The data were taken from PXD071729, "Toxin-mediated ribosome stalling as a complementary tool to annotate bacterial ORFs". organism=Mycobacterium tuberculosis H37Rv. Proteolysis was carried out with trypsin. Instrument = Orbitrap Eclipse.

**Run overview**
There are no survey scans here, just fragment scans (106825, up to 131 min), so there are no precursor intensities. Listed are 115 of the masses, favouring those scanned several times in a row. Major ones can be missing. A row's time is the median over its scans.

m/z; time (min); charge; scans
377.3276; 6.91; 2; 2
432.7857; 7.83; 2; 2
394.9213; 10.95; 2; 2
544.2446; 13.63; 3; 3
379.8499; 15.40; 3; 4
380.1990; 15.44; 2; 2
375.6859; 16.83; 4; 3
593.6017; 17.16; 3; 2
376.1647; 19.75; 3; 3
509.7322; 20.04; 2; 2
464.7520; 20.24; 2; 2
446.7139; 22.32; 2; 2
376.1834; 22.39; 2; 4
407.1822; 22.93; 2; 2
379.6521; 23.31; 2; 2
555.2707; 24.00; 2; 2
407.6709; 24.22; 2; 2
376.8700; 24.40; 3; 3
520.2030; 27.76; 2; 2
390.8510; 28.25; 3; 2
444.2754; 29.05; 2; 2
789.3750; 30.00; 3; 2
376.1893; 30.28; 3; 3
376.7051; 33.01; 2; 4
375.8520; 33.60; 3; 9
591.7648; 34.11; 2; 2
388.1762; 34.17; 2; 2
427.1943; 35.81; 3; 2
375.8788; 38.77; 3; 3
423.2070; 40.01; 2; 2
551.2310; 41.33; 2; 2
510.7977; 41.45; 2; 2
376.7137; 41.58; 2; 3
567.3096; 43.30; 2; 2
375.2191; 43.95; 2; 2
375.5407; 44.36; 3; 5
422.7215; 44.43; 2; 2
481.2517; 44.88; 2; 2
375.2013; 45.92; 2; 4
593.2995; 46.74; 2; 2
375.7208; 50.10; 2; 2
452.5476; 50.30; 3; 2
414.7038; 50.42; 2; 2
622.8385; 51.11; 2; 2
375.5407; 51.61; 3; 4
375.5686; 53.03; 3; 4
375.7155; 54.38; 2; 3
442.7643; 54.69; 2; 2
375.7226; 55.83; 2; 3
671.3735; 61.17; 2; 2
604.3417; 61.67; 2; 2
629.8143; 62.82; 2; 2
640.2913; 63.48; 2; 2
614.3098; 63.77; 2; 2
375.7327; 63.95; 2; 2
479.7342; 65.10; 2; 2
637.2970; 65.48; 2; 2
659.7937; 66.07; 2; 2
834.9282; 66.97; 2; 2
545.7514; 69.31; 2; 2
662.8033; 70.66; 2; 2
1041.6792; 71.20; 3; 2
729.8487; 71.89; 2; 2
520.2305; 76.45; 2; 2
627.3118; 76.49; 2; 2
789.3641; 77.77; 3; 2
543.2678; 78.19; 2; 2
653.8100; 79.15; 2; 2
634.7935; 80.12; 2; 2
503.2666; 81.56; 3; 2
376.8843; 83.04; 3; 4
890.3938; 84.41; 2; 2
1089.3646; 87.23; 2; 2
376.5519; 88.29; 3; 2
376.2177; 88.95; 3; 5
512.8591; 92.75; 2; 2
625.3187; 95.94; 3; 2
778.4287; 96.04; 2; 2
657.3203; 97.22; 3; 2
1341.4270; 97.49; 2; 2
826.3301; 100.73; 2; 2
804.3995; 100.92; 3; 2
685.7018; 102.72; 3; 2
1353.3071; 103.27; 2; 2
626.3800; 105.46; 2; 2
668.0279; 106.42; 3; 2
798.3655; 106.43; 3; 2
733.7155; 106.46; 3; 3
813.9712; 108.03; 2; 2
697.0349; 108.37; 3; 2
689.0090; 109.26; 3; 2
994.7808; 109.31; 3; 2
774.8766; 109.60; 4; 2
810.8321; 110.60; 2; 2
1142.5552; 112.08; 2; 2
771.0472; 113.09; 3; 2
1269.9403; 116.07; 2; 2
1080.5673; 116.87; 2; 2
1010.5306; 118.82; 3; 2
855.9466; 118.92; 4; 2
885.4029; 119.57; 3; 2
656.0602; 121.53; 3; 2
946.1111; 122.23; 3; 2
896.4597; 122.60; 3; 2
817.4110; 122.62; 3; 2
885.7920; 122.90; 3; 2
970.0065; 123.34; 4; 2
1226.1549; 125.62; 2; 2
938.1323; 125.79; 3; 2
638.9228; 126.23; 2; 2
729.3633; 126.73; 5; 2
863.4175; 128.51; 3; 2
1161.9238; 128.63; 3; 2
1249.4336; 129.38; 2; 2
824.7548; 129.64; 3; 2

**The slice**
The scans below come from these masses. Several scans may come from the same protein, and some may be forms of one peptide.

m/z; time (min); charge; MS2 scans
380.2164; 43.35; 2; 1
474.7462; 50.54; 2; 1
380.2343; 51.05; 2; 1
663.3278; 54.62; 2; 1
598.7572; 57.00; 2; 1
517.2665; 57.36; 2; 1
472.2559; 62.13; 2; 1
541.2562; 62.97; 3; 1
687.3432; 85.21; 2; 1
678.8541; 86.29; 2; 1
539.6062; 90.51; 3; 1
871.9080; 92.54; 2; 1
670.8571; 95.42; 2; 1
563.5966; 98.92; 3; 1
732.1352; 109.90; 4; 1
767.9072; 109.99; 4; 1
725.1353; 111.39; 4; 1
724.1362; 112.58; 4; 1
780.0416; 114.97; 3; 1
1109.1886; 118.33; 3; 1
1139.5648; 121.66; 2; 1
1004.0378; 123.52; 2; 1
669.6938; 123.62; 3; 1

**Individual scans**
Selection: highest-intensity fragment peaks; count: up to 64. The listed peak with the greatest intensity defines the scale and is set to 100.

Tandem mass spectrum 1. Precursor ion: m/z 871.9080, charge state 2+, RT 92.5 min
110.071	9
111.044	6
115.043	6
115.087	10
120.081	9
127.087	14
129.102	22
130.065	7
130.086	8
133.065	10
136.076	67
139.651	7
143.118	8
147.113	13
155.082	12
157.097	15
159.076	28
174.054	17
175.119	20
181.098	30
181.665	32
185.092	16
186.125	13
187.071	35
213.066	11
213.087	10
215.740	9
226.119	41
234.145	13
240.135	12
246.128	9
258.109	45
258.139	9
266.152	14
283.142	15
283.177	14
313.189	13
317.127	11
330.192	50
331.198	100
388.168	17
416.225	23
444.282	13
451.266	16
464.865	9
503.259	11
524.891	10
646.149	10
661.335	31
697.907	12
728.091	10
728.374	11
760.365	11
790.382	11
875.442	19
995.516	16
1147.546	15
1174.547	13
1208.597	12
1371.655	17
Peptide call: not identified

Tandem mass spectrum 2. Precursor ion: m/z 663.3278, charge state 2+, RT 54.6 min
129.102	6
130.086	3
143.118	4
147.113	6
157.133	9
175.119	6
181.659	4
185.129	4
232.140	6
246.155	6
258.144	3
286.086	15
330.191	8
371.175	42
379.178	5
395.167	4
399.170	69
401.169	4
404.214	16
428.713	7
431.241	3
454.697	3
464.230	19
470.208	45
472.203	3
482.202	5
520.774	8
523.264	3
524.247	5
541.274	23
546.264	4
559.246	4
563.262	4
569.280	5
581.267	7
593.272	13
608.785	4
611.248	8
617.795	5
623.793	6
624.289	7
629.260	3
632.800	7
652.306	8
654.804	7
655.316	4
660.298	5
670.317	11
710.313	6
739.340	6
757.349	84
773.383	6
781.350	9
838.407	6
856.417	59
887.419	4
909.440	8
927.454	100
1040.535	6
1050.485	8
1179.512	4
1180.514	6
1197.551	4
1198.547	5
Peptide call: KFYNLTPDDGR
Confidence in the match: 90%
Ion assignments: 175.12: y1+, 232.14: y2+, 559.25: y5+, 660.30: y6+, 773.38: y7+, 887.42: y8+, 1050.49: y9+, 1180.51: y10-NH3+, 1197.55: y10+, 1198.55: y10+ isotope

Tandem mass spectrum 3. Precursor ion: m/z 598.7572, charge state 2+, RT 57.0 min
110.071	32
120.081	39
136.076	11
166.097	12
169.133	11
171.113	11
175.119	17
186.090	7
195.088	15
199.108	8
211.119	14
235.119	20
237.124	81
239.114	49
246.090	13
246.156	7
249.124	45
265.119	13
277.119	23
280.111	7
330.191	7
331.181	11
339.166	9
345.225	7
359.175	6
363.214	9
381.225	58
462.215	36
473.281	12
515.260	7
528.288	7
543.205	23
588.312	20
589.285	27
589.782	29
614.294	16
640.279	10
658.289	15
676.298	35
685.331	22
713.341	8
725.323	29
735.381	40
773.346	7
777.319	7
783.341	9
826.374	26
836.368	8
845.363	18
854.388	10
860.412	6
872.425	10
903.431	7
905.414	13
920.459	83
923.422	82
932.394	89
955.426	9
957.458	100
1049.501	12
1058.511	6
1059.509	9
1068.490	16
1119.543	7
Peptide call: TYSC[Carbamidomethyl]AYFER
Confidence in the match: 99%
Ion assignments: 120.08: immonium F, 136.08: immonium Y, 175.12: y1+, 237.12: a2+, 265.12: b2+, 614.29: y4+, 685.33: y5+, 845.36: y6+, 932.39: y7+
Probably co-isolated: MGGLTTDPVPTGGDDPHK (3+, m/z 598.95): 246.09: b3+, 359.18: b4+, 381.23: y3+, 676.30: b7+, 725.32: y7+, 773.35: b8+, 826.37: y8+, 872.43: b9+, 923.42: y9+, 1119.54: y11+

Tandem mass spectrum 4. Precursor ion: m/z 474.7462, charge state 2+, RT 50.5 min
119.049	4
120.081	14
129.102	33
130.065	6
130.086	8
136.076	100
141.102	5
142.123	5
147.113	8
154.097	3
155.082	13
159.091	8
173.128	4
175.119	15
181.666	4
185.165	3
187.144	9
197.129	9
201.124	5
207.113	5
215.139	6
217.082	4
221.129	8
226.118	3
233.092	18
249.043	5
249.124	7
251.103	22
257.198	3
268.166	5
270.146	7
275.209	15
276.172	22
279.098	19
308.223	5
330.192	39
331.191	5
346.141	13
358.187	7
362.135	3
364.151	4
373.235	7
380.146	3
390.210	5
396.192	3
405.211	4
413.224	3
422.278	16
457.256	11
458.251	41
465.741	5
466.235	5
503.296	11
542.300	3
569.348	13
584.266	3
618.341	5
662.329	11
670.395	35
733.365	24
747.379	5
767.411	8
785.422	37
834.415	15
Peptide call: YDTFFKK
Confidence in the match: 99%
Ion assignments: 120.08: immonium F, 129.10: y1-H2O+, 130.09: y1-NH3+, 136.08: immonium Y, 147.11: y1+, 217.08: internal DT, 221.13: internal TF-CO, 249.12: internal TF, 251.10: a2+, 257.20: y2-H2O+, 275.21: y2+, 276.17: internal FK, 279.10: b2+, 346.14: internal DTF-H2O, 362.14: b3-H2O+, 364.15: internal DTF, 380.15: b3+, 396.19: internal TFF, 422.28: y3+, 465.74: prec-H2O++, 466.24: prec-NH3++, 569.35: y4+, 670.40: y5+, 767.41: y6-H2O+, 785.42: y6+

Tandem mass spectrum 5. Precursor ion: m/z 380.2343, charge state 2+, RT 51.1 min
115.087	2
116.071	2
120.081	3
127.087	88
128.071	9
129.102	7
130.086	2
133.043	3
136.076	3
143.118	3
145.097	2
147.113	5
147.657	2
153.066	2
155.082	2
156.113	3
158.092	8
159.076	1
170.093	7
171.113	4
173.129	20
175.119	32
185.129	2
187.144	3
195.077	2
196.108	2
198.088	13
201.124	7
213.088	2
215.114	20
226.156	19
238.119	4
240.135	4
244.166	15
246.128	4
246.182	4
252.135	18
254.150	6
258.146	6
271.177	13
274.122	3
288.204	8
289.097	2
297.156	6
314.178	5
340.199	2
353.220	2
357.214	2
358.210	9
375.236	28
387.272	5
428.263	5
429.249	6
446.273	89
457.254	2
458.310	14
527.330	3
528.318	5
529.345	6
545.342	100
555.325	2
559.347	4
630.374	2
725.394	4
Peptide call: unidentified

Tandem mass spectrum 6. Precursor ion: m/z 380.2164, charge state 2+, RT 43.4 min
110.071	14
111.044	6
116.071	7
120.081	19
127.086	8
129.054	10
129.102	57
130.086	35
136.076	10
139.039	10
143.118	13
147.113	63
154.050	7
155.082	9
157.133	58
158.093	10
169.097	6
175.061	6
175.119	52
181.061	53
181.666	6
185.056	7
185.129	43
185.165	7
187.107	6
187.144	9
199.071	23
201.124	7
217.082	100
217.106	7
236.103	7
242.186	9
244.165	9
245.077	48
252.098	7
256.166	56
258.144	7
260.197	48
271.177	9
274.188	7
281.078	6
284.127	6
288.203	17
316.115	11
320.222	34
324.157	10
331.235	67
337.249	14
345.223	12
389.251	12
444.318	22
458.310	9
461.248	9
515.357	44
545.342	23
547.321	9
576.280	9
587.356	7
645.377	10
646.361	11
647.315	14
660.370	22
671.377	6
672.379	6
Peptide call: DEAIALK
Confidence in the match: 99%
Ion assignments: 129.10: y1-H2O+, 130.09: y1-NH3+, 147.11: y1+, 217.08: a2+, 242.19: y2-H2O+, 245.08: b2+, 256.17: internal AIA, 260.20: y2+, 316.12: b3+, 331.24: y3+, 444.32: y4+, 515.36: y5+

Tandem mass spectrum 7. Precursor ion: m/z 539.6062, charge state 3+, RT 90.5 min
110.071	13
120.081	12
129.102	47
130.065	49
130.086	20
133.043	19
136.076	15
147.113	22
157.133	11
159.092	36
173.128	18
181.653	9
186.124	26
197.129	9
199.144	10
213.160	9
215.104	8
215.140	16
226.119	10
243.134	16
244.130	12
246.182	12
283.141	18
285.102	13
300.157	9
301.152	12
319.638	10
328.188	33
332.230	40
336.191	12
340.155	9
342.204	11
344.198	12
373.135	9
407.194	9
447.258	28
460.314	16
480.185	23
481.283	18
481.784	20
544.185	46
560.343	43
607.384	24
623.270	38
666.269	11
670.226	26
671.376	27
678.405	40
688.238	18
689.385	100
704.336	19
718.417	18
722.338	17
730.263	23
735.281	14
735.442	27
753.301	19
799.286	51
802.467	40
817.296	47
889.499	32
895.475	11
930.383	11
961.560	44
Peptide call: DKYTDVC[Carbamidomethyl]QFTLVK
Confidence in the match: 99%
Ion assignments: 120.08: immonium F, 129.10: y1-H2O+, 130.09: y1-NH3+, 133.04: immonium C(cam), 136.08: immonium Y, 147.11: y1+, 226.12: b2-H2O+, 244.13: b2+, 246.18: y2+, 407.19: b3+, 460.31: y4+, 607.38: y5+, 623.27: b5+, 718.42: y6-NH3+, 722.34: b6+, 735.44: y6+, 895.48: y7+
Probably co-isolated: HM[Oxidation]GSDWSIEIDGKK (3+, m/z 540.26): 285.10: b2+, 332.23: y3+, 447.26: y4+, 544.19: b5+, 560.34: y5+, 689.39: y6+, 730.26: b6+, 802.47: y7+, 817.30: b7+, 889.50: y8+, 930.38: b8+

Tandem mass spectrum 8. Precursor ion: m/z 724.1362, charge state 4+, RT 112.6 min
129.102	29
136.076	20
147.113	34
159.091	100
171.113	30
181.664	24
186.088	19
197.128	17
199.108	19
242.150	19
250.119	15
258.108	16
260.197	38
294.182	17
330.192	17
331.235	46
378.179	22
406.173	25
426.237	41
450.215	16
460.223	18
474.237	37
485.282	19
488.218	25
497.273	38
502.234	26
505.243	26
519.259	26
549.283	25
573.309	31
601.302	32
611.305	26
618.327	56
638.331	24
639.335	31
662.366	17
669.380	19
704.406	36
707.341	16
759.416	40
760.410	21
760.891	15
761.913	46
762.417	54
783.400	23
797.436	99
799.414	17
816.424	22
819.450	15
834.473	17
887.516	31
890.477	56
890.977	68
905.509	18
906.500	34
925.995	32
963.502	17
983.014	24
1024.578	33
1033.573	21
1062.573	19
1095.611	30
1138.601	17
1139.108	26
Against scan 6, the neutral mass is about 2134.10 Da heavier. Recurring here: that scan's y1+, y2+ and y3+.
Peptide call: IGANYVPTLNAWADALQAHKDEAIALK
Confidence in the match: 99%
Ion assignments: 129.10: y1-H2O+, 136.08: immonium Y, 147.11: y1+, 159.09: immonium W, 171.11: b2+, 186.09: internal AN, 197.13: internal VP, 199.11: internal PT, 242.15: b3+, 258.11: internal ADA, 260.20: y2+, 331.24: y3+, 406.17: internal GANY, 426.24: internal PTLN, 474.24: internal NYVP, 497.27: internal PTLNA, 502.23: b5-NH3+, 519.26: b5+, 601.30: b6-NH3+, 618.33: b6+, 704.41: y13++, 759.42: y7+, 761.91: y14++, 762.42: y14++ isotope, 797.44: y15++, 799.41: b8-NH3+, 816.42: b8+, 887.52: y8+, 890.48: y16++, 890.98: y16++ isotope, 926.00: y17++, 983.01: y18++, 1024.58: y9+, 1095.61: y10+, 1138.60: y21++, 1139.11: y21++ isotope

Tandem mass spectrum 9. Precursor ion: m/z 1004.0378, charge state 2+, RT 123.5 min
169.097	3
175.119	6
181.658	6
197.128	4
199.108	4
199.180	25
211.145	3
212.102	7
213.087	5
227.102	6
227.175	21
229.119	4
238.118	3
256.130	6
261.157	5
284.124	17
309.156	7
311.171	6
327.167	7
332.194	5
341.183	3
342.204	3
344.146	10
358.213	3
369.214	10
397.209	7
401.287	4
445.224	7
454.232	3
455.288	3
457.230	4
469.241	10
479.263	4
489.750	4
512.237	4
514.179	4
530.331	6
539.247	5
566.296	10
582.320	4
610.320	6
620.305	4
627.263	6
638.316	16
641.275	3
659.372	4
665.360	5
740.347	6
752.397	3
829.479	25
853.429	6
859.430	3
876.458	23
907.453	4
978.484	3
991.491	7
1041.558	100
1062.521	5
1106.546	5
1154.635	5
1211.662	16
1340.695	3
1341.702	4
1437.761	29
Peptide call: LLLDDPEGIPDAVEELLR
Confidence in the match: 99%
Ion assignments: 175.12: y1+, 199.11: internal PE-CO, 199.18: a2+, 211.15: internal IP, 213.09: internal DP, 227.10: internal PE, 227.18: b2+, 229.12: internal LD, 284.12: internal PEG, 342.20: internal LLD, 344.15: internal LDD, 397.21: internal PEGI, 401.29: y3+, 455.29: b4+, 457.23: internal LLDD, 512.24: internal PDAVE, 530.33: y4+, 641.28: internal PDAVEE, 659.37: y5+, 829.48: y7+, 853.43: b8+, 1041.56: y9+, 1154.64: y10+, 1211.66: y11+, 1340.70: y12+, 1341.70: y12+ isotope, 1437.76: y13+

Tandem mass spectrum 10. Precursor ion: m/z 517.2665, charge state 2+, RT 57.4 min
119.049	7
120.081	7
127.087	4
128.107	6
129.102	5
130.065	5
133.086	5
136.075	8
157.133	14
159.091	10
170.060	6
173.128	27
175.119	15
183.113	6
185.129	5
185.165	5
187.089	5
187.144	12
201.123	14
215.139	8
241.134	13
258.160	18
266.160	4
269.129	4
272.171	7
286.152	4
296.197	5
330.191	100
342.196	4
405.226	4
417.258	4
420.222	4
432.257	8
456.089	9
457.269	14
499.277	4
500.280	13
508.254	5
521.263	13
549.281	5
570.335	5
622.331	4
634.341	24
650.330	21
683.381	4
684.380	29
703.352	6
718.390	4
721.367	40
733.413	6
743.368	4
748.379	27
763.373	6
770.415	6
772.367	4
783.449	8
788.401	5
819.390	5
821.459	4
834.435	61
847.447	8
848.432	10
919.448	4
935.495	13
Peptide call: WVNALM[Oxidation]QR
Confidence in the match: 99%
Ion assignments: 159.09: immonium W, 175.12: y1+, 258.16: a2+, 286.15: b2+, 570.34: y5-CH4SO+, 634.34: y5+, 684.38: y6-CH4SO+, 748.38: y6+, 783.45: y7-CH4SO+, 847.45: y7+
Probably co-isolated: VTLATC[Carbamidomethyl]TLR (2+, m/z 517.79): 201.12: b2+, 549.28: y4+, 650.33: y5+, 721.37: y6+, 935.50: y8+

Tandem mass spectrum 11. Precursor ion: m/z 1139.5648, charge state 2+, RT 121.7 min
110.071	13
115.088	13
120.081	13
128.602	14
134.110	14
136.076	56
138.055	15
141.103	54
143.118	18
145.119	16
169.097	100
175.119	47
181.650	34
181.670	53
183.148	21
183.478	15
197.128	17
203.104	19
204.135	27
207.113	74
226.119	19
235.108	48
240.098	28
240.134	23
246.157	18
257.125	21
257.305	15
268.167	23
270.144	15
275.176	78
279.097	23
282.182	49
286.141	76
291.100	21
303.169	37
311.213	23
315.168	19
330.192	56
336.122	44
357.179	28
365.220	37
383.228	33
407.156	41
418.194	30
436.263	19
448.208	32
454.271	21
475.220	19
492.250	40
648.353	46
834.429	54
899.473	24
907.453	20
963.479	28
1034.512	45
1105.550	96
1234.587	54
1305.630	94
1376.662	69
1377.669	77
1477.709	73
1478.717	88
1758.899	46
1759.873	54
Peptide call: AYDGLPALTAAEAAEWMVTAAR
Confidence in the match: 99%
Ion assignments: 136.08: immonium Y, 175.12: y1+, 207.11: a2+, 235.11: b2+, 246.16: y2+, 268.17: internal GLP, 282.18: internal LPA, 286.14: internal DGL, 336.12: internal YDG, 383.23: internal PALT, 407.16: b4+, 648.35: y6+, 834.43: y7+, 963.48: y8+, 1034.51: y9+, 1105.55: y10+, 1234.59: y11+, 1305.63: y12+, 1376.66: y13+, 1377.67: y13+ isotope, 1477.71: y14+, 1478.72: y14+ isotope, 1758.90: y17+

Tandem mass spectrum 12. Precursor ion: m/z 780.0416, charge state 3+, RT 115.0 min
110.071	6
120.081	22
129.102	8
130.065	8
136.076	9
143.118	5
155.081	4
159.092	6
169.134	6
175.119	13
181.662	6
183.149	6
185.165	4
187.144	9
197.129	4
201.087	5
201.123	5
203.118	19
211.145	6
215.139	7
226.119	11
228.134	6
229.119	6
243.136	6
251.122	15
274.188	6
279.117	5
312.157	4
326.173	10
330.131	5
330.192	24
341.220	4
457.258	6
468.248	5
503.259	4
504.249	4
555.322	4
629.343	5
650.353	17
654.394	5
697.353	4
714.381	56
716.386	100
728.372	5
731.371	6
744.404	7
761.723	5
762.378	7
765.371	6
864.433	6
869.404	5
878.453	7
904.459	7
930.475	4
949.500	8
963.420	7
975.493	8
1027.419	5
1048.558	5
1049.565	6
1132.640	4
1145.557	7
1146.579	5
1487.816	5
Peptide call: unidentified

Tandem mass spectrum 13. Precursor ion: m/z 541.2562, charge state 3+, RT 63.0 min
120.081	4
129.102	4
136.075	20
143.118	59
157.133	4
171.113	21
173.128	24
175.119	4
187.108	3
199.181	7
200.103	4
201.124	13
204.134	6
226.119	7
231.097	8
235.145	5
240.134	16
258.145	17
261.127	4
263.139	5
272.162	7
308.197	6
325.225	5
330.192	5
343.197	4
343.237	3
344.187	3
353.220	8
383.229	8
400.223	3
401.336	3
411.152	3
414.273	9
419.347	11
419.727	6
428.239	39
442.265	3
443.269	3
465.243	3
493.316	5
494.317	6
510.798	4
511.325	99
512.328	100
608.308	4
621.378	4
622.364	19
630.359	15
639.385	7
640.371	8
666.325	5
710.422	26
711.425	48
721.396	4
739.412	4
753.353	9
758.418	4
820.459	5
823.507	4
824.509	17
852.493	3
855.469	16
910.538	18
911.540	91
Peptide call: unidentified

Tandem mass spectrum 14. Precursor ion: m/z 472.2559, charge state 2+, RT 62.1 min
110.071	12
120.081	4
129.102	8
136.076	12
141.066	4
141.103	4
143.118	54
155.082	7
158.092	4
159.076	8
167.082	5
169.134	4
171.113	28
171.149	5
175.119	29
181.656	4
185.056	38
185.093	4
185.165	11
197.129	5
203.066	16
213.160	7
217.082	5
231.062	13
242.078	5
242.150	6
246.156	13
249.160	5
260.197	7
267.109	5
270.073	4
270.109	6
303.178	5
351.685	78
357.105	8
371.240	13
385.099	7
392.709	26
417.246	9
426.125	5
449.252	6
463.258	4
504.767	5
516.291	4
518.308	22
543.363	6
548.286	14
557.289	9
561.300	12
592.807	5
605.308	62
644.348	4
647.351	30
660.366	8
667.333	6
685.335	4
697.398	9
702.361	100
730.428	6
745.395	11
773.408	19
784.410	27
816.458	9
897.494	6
Peptide call: GLAPGMLER
Confidence in the match: 99%
Ion assignments: 143.12: a2+, 155.08: internal PG, 158.09: y1-NH3+, 171.11: b2+, 175.12: y1+, 242.15: b3+, 351.69: y6++, 417.25: y3+, 548.29: y4+, 605.31: y5+, 685.34: y6-NH3+, 702.36: y6+
Probably co-isolated: DDASEIHEFPVR (3+, m/z 472.23): 231.06: b2+, 371.24: y3+, 518.31: y4+, 647.35: y5+, 784.41: y6+, 897.49: y7+

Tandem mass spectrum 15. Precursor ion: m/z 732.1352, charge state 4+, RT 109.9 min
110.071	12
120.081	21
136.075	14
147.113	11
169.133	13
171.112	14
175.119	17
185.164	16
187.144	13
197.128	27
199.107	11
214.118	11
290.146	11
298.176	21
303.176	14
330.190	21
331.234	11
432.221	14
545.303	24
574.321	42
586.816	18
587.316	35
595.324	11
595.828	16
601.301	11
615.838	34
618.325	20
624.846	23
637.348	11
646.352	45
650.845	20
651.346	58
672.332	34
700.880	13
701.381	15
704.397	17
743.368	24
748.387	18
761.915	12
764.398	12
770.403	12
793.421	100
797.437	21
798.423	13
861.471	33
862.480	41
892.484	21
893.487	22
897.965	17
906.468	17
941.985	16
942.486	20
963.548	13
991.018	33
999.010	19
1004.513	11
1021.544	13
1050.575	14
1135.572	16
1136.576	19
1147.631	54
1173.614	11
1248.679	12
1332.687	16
Peptide call: IGANYVPTLNAW[Dioxidation]ADALQAHKDEAIALK
Confidence in the match: 40%
Ion assignments: 110.07: immonium H, 136.08: immonium Y, 147.11: y1+, 171.11: b2+, 331.23: y3+, 601.30: b6-NH3+, 618.33: b6+, 704.40: y13++, 761.92: y14++, 797.44: y15++, 906.47: y16++, 941.99: y17++, 942.49: y17++ isotope, 999.01: y18++

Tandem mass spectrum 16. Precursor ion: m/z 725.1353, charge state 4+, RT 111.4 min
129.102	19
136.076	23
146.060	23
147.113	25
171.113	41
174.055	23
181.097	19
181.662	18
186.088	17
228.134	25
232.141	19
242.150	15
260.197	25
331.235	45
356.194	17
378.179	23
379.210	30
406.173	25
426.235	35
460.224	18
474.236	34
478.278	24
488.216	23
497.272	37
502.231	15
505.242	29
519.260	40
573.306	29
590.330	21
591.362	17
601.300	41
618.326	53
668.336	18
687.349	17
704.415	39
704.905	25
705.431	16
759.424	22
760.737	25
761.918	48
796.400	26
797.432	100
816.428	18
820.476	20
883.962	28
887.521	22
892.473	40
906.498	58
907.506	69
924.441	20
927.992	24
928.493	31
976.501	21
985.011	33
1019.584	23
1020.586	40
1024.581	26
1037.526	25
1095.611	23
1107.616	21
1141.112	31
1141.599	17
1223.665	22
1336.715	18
Relative to scan 8, this peptide measures about 4.00 Da heavier. Shared peaks include that scan's y2+, y3+, y7+, y8+, y9+, y10+, y14++ and y15++. Shifted by that mass, divided by the ion's charge: scan 8's y16++ to 892.47, y17++ to 927.99, y18++ to 985.01.
Peptide call: IGANYVPTLNAW[Trp->Kynurenin]ADALQAHKDEAIALK
Confidence in the match: 90%
Ion assignments: 129.10: y1-H2O+, 136.08: immonium Y, 147.11: y1+, 171.11: b2+, 186.09: internal AN, 228.13: internal LN, 242.15: b3+, 260.20: y2+, 331.24: y3+, 356.19: b4+, 406.17: internal GANY, 426.24: internal PTLN, 474.24: internal NYVP, 497.27: internal PTLNA, 502.23: b5-NH3+, 519.26: b5+, 590.33: a6+, 601.30: b6-NH3+, 618.33: b6+, 687.35: internal PTLNAW[Trp->Kynurenin], 759.42: y7+, 760.74: y21+++, 761.92: y14++, 797.43: y15++, 816.43: b8+, 883.96: y16-NH3++, 887.52: y8+, 892.47: y16++, 927.99: y17++, 928.49: y17++ isotope, 976.50: y18-NH3++, 985.01: y18++, 1024.58: y9+, 1095.61: y10+, 1223.67: y11+

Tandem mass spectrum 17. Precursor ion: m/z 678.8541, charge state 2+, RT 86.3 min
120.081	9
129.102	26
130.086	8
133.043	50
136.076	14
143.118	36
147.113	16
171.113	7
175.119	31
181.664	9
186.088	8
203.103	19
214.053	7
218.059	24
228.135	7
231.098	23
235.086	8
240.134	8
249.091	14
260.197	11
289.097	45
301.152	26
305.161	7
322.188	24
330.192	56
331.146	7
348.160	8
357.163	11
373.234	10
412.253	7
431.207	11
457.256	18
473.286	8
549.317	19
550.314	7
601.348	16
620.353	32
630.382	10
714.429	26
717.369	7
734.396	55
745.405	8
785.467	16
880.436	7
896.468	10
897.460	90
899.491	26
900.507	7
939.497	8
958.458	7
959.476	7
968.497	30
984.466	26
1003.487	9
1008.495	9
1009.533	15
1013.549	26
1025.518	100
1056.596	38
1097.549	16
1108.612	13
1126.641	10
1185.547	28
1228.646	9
Peptide call: TM[Oxidation]VLNYYAPLR
Confidence in the match: 90%
Ion assignments: 136.08: immonium Y, 175.12: y1+, 249.09: b2+, 348.16: b3+, 896.47: y7+, 1108.61: y9+
Probably co-isolated: GLC[Carbamidomethyl]GAYNANIFR (2+, m/z 678.33): 171.11: b2+, 322.19: y2+, 331.15: b3+, 549.32: y4+, 620.35: y5+, 734.40: y6+, 897.46: y7+, 968.50: y8+, 1025.52: y9+, 1185.55: y10+

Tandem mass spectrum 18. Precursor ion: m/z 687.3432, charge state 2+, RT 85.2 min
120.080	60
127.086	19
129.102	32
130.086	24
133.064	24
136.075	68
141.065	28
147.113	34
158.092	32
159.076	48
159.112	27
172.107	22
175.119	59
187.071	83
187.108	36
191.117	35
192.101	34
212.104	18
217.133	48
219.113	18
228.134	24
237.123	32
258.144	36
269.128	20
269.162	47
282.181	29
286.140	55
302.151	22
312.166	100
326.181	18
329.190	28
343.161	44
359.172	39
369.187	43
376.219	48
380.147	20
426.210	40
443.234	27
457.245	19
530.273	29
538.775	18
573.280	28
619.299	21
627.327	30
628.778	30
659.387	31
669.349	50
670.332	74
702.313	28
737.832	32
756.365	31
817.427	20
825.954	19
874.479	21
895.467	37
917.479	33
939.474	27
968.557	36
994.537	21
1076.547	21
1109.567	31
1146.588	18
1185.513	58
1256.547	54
Relative to scan 7, this peptide measures about 243.12 Da lighter. Shared peaks include that scan's y1+ and y7+. Shifted by that mass: that scan's b5+ to 380.15 (b3+ here).
Peptide call: YTDVC[Carbamidomethyl]QFTLVK
Confidence in the match: 90%
Ion assignments: 120.08: immonium F, 129.10: y1-H2O+, 130.09: y1-NH3+, 136.08: immonium Y, 147.11: y1+, 237.12: a2+, 380.15: b3+, 895.47: y7+, 994.54: y8+, 1109.57: y9+
Probably co-isolated: GEVLSVAFAGEDQHQDTGAK (3+, m/z 687.00): 187.07: b2+, 286.14: b3+, 376.22: y4+, 756.37: y7+, 1185.51: y11+, 1256.55: y12+

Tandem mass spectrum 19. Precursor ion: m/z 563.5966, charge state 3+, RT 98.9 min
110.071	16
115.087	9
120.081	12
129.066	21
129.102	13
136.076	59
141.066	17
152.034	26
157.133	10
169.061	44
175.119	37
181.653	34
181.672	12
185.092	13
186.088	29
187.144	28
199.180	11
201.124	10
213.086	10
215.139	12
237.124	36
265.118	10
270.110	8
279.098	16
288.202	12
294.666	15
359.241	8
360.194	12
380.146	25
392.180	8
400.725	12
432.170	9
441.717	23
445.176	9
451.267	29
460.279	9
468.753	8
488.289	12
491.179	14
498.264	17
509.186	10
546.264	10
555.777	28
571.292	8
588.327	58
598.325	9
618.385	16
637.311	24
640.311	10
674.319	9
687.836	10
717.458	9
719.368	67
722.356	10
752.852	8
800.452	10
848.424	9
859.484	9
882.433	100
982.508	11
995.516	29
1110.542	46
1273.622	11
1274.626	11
Peptide call: GQETYDIYMHYLR
Confidence in the match: 99%
Ion assignments: 110.07: immonium H, 136.08: immonium Y, 169.06: b2-NH3+, 175.12: y1+, 186.09: b2+, 237.12: internal TY-CO, 265.12: internal TY, 279.10: internal YD, 288.20: y2+, 294.67: y4++, 380.15: internal TYD, 392.18: internal YDI, 432.17: internal YMH, 441.72: y6++, 451.27: y3+, 498.26: y7++, 509.19: internal ETYD, 555.78: y8++, 571.29: y4-NH3+, 588.33: y4+, 637.31: y9++, 687.84: y10++, 719.37: y5+, 882.43: y6+, 995.52: y7+, 1110.54: y8+, 1273.62: y9+, 1274.63: y9+ isotope

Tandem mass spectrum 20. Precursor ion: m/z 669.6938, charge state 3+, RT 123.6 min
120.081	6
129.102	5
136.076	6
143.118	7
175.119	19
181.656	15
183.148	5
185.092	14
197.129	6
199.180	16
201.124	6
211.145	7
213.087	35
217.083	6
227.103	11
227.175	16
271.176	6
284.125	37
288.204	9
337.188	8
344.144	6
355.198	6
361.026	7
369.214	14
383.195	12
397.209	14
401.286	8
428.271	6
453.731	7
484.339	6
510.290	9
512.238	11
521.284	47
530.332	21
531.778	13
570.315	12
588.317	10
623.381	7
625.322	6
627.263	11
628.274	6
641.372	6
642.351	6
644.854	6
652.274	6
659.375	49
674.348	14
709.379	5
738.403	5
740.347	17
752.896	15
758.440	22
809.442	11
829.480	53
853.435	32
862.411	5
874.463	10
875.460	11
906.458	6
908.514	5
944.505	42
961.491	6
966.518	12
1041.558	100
Same neutral mass as scan 9, in a different charge state and at about the same time. The peaks in common include scan 9's b2+, b8+, y1+, y3+, y4+, y5+, y7+ and y9+.
Peptide call: LLLDDPEGIPDAVEELLR
Confidence in the match: 99%
Ion assignments: 175.12: y1+, 183.15: internal IP-CO, 185.09: internal DP-CO, 199.18: a2+, 211.15: internal IP, 213.09: internal DP, 227.10: internal PE, 227.18: b2+, 271.18: y2-NH3+, 284.13: internal PEG, 288.20: y2+, 344.14: internal LDD, 383.20: internal GIPD, 397.21: internal PEGI, 401.29: y3+, 512.24: internal PDAVE, 521.28: y9++, 530.33: y4+, 570.32: b5+, 642.35: y5-NH3+, 659.38: y5+, 758.44: y6+, 829.48: y7+, 853.44: b8+, 944.51: y8+, 966.52: b9+, 1041.56: y9+

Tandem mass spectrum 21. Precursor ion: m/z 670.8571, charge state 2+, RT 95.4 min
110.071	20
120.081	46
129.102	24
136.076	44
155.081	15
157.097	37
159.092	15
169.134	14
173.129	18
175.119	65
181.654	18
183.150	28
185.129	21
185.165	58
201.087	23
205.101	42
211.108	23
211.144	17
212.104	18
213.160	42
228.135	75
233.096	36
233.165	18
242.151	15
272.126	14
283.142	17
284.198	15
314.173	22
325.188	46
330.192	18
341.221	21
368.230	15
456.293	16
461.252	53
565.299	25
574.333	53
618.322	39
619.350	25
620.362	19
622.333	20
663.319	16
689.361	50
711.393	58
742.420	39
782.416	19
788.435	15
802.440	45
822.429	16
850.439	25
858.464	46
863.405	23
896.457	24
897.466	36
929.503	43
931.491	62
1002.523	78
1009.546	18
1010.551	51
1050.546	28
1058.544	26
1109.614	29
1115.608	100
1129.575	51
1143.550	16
Relative to scan 17, this peptide measures about 15.99 Da lighter. Shared peaks include that scan's y1+ and y7+. Moved by the same mass: that scan's b2+ to 233.10.
Peptide call: TMVLNYYAPLR
Confidence in the match: 90%
Ion assignments: 136.08: immonium Y, 175.12: y1+, 205.10: a2+, 233.10: b2+, 368.23: y3-NH3+, 456.29: y4+, 619.35: y5+, 782.42: y6+, 896.46: y7+, 1009.55: y8+

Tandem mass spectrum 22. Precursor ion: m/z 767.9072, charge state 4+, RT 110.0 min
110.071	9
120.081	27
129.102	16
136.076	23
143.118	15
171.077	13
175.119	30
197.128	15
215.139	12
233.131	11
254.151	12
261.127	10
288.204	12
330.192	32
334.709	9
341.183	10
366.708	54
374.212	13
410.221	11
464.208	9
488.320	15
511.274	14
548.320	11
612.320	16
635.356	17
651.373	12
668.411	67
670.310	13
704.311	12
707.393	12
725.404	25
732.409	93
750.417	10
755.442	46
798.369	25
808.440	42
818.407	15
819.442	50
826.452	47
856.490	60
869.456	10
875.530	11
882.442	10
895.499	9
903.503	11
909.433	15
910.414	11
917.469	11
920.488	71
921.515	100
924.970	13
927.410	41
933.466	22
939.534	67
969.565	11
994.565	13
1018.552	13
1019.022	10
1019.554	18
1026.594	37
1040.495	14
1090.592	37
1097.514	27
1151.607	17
Peptide call: M[Oxidation]LLHTITIPDKEEAQELGLTSPM[Oxidation]SLLR
Confidence in the match: 99%
Ion assignments: 110.07: immonium H, 175.12: y1+, 197.13: b2-CH4SO+, 215.14: internal TI, 233.13: a2+, 261.13: b2+, 288.20: y2+, 334.71: y6-CH4SO++, 341.18: internal PDK, 366.71: y6++, 374.21: b3+, 410.22: y7++, 488.32: y4+, 511.27: b4+, 548.32: b5-CH4SO+, 612.32: b5+, 635.36: y5+, 668.41: y6-CH4SO+, 670.31: internal PDKEEA, 707.39: b6-H2O+, 725.40: b6+, 732.41: y6+, 755.44: y7-CH4SO+, 808.44: b7-H2O+, 819.44: y7+, 826.45: b7+, 856.49: y8-CH4SO+, 920.49: y8+, 921.52: b8-H2O+, 933.47: b16++, 939.53: b8+, 1026.59: y10-CH4SO+, 1090.59: y10+, 1151.61: b10+

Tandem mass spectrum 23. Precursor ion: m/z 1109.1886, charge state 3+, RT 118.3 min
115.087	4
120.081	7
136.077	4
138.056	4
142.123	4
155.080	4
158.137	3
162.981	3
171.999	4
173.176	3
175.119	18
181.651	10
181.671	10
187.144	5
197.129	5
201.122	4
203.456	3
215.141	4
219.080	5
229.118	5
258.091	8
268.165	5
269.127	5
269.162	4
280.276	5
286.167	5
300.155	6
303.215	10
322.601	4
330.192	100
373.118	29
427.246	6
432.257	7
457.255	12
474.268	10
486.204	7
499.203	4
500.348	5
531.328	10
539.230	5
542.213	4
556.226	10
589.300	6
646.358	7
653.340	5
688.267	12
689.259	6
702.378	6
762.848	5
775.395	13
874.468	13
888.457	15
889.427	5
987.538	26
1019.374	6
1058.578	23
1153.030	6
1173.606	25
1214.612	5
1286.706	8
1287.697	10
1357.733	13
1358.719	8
Peptide call: ITGDGGTAM[Oxidation]SLPC[Carbamidomethyl]DLSDMEAIDALVEDVEKR isolated at M+1
Confidence in the match: 85%
Ion assignments: 175.12: y1+, 187.14: a2+, 197.13: b2-H2O+, 215.14: b2+, 300.16: internal AID, 303.22: y2+, 373.12: internal PC[Carbamidomethyl]D, 432.26: y3+, 486.20: internal LPC[Carbamidomethyl]D, 531.33: y4+, 646.36: y5+, 775.40: y6+, 874.47: y7+, 987.54: y8+, 1058.58: y9+, 1153.03: y20++, 1173.61: y10+, 1286.71: y11+, 1357.73: y12+

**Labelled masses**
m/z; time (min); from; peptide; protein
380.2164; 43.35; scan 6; DEAIALK; cmaA2
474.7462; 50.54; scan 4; YDTFFKK; cmaA2
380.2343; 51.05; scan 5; unlabelled; -
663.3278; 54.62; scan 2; KFYNLTPDDGR; cmaA2
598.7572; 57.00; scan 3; TYSC[Carbamidomethyl]AYFER; cmaA2 (or a close relative)
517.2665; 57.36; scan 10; WVNALM[Oxidation]QR; Rv0547c
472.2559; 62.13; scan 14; GLAPGMLER; Rv0547c
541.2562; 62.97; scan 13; unlabelled; -
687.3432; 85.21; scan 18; YTDVC[Carbamidomethyl]QFTLVK; cmaA2
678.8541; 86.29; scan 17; TM[Oxidation]VLNYYAPLR; Rv0547c
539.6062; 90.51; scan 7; DKYTDVC[Carbamidomethyl]QFTLVK; cmaA2
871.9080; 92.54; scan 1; unlabelled; -
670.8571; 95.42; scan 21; TMVLNYYAPLR; Rv0547c
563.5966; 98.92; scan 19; GQETYDIYMHYLR; cmaA2
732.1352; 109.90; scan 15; IGANYVPTLNAW[Dioxidation]ADALQAHKDEAIALK (only a guess); cmaA2, if the peptide is right
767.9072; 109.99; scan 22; M[Oxidation]LLHTITIPDKEEAQELGLTSPM[Oxidation]SLLR; cmaA2
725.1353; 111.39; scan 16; IGANYVPTLNAW[Trp->Kynurenin]ADALQAHKDEAIALK; cmaA2
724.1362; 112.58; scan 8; IGANYVPTLNAWADALQAHKDEAIALK; cmaA2
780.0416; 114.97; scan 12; unlabelled; -
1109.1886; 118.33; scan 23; ITGDGGTAM[Oxidation]SLPC[Carbamidomethyl]DLSDMEAIDALVEDVEKR isolated at M+1; Rv0547c
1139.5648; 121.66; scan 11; AYDGLPALTAAEAAEWMVTAAR; Rv0547c
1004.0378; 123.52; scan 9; LLLDDPEGIPDAVEELLR; cyp130
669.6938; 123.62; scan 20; LLLDDPEGIPDAVEELLR; cyp130

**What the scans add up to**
- Scans 2, 3, 4, 6, 7, 8, 16, 18, 19 and 22: 9 peptides of Cyclopropane mycolic acid synthase 2 (cmaA2, P9WPB5). These scans cover residues 40-48, 162-205, 243-282 and 290-302 of its 302 residues. 1 of the peptides could also come from a close relative. Scan 15 may belong here too.
- Scans 10, 11, 14, 17, 21 and 23: 5 peptides of Fatty acyl-CoA reductase Rv0547c (Rv0547c, O06413). These scans cover residues 84-114, 146-156, 160-168, 235-256 and 280-287 of its 294 residues.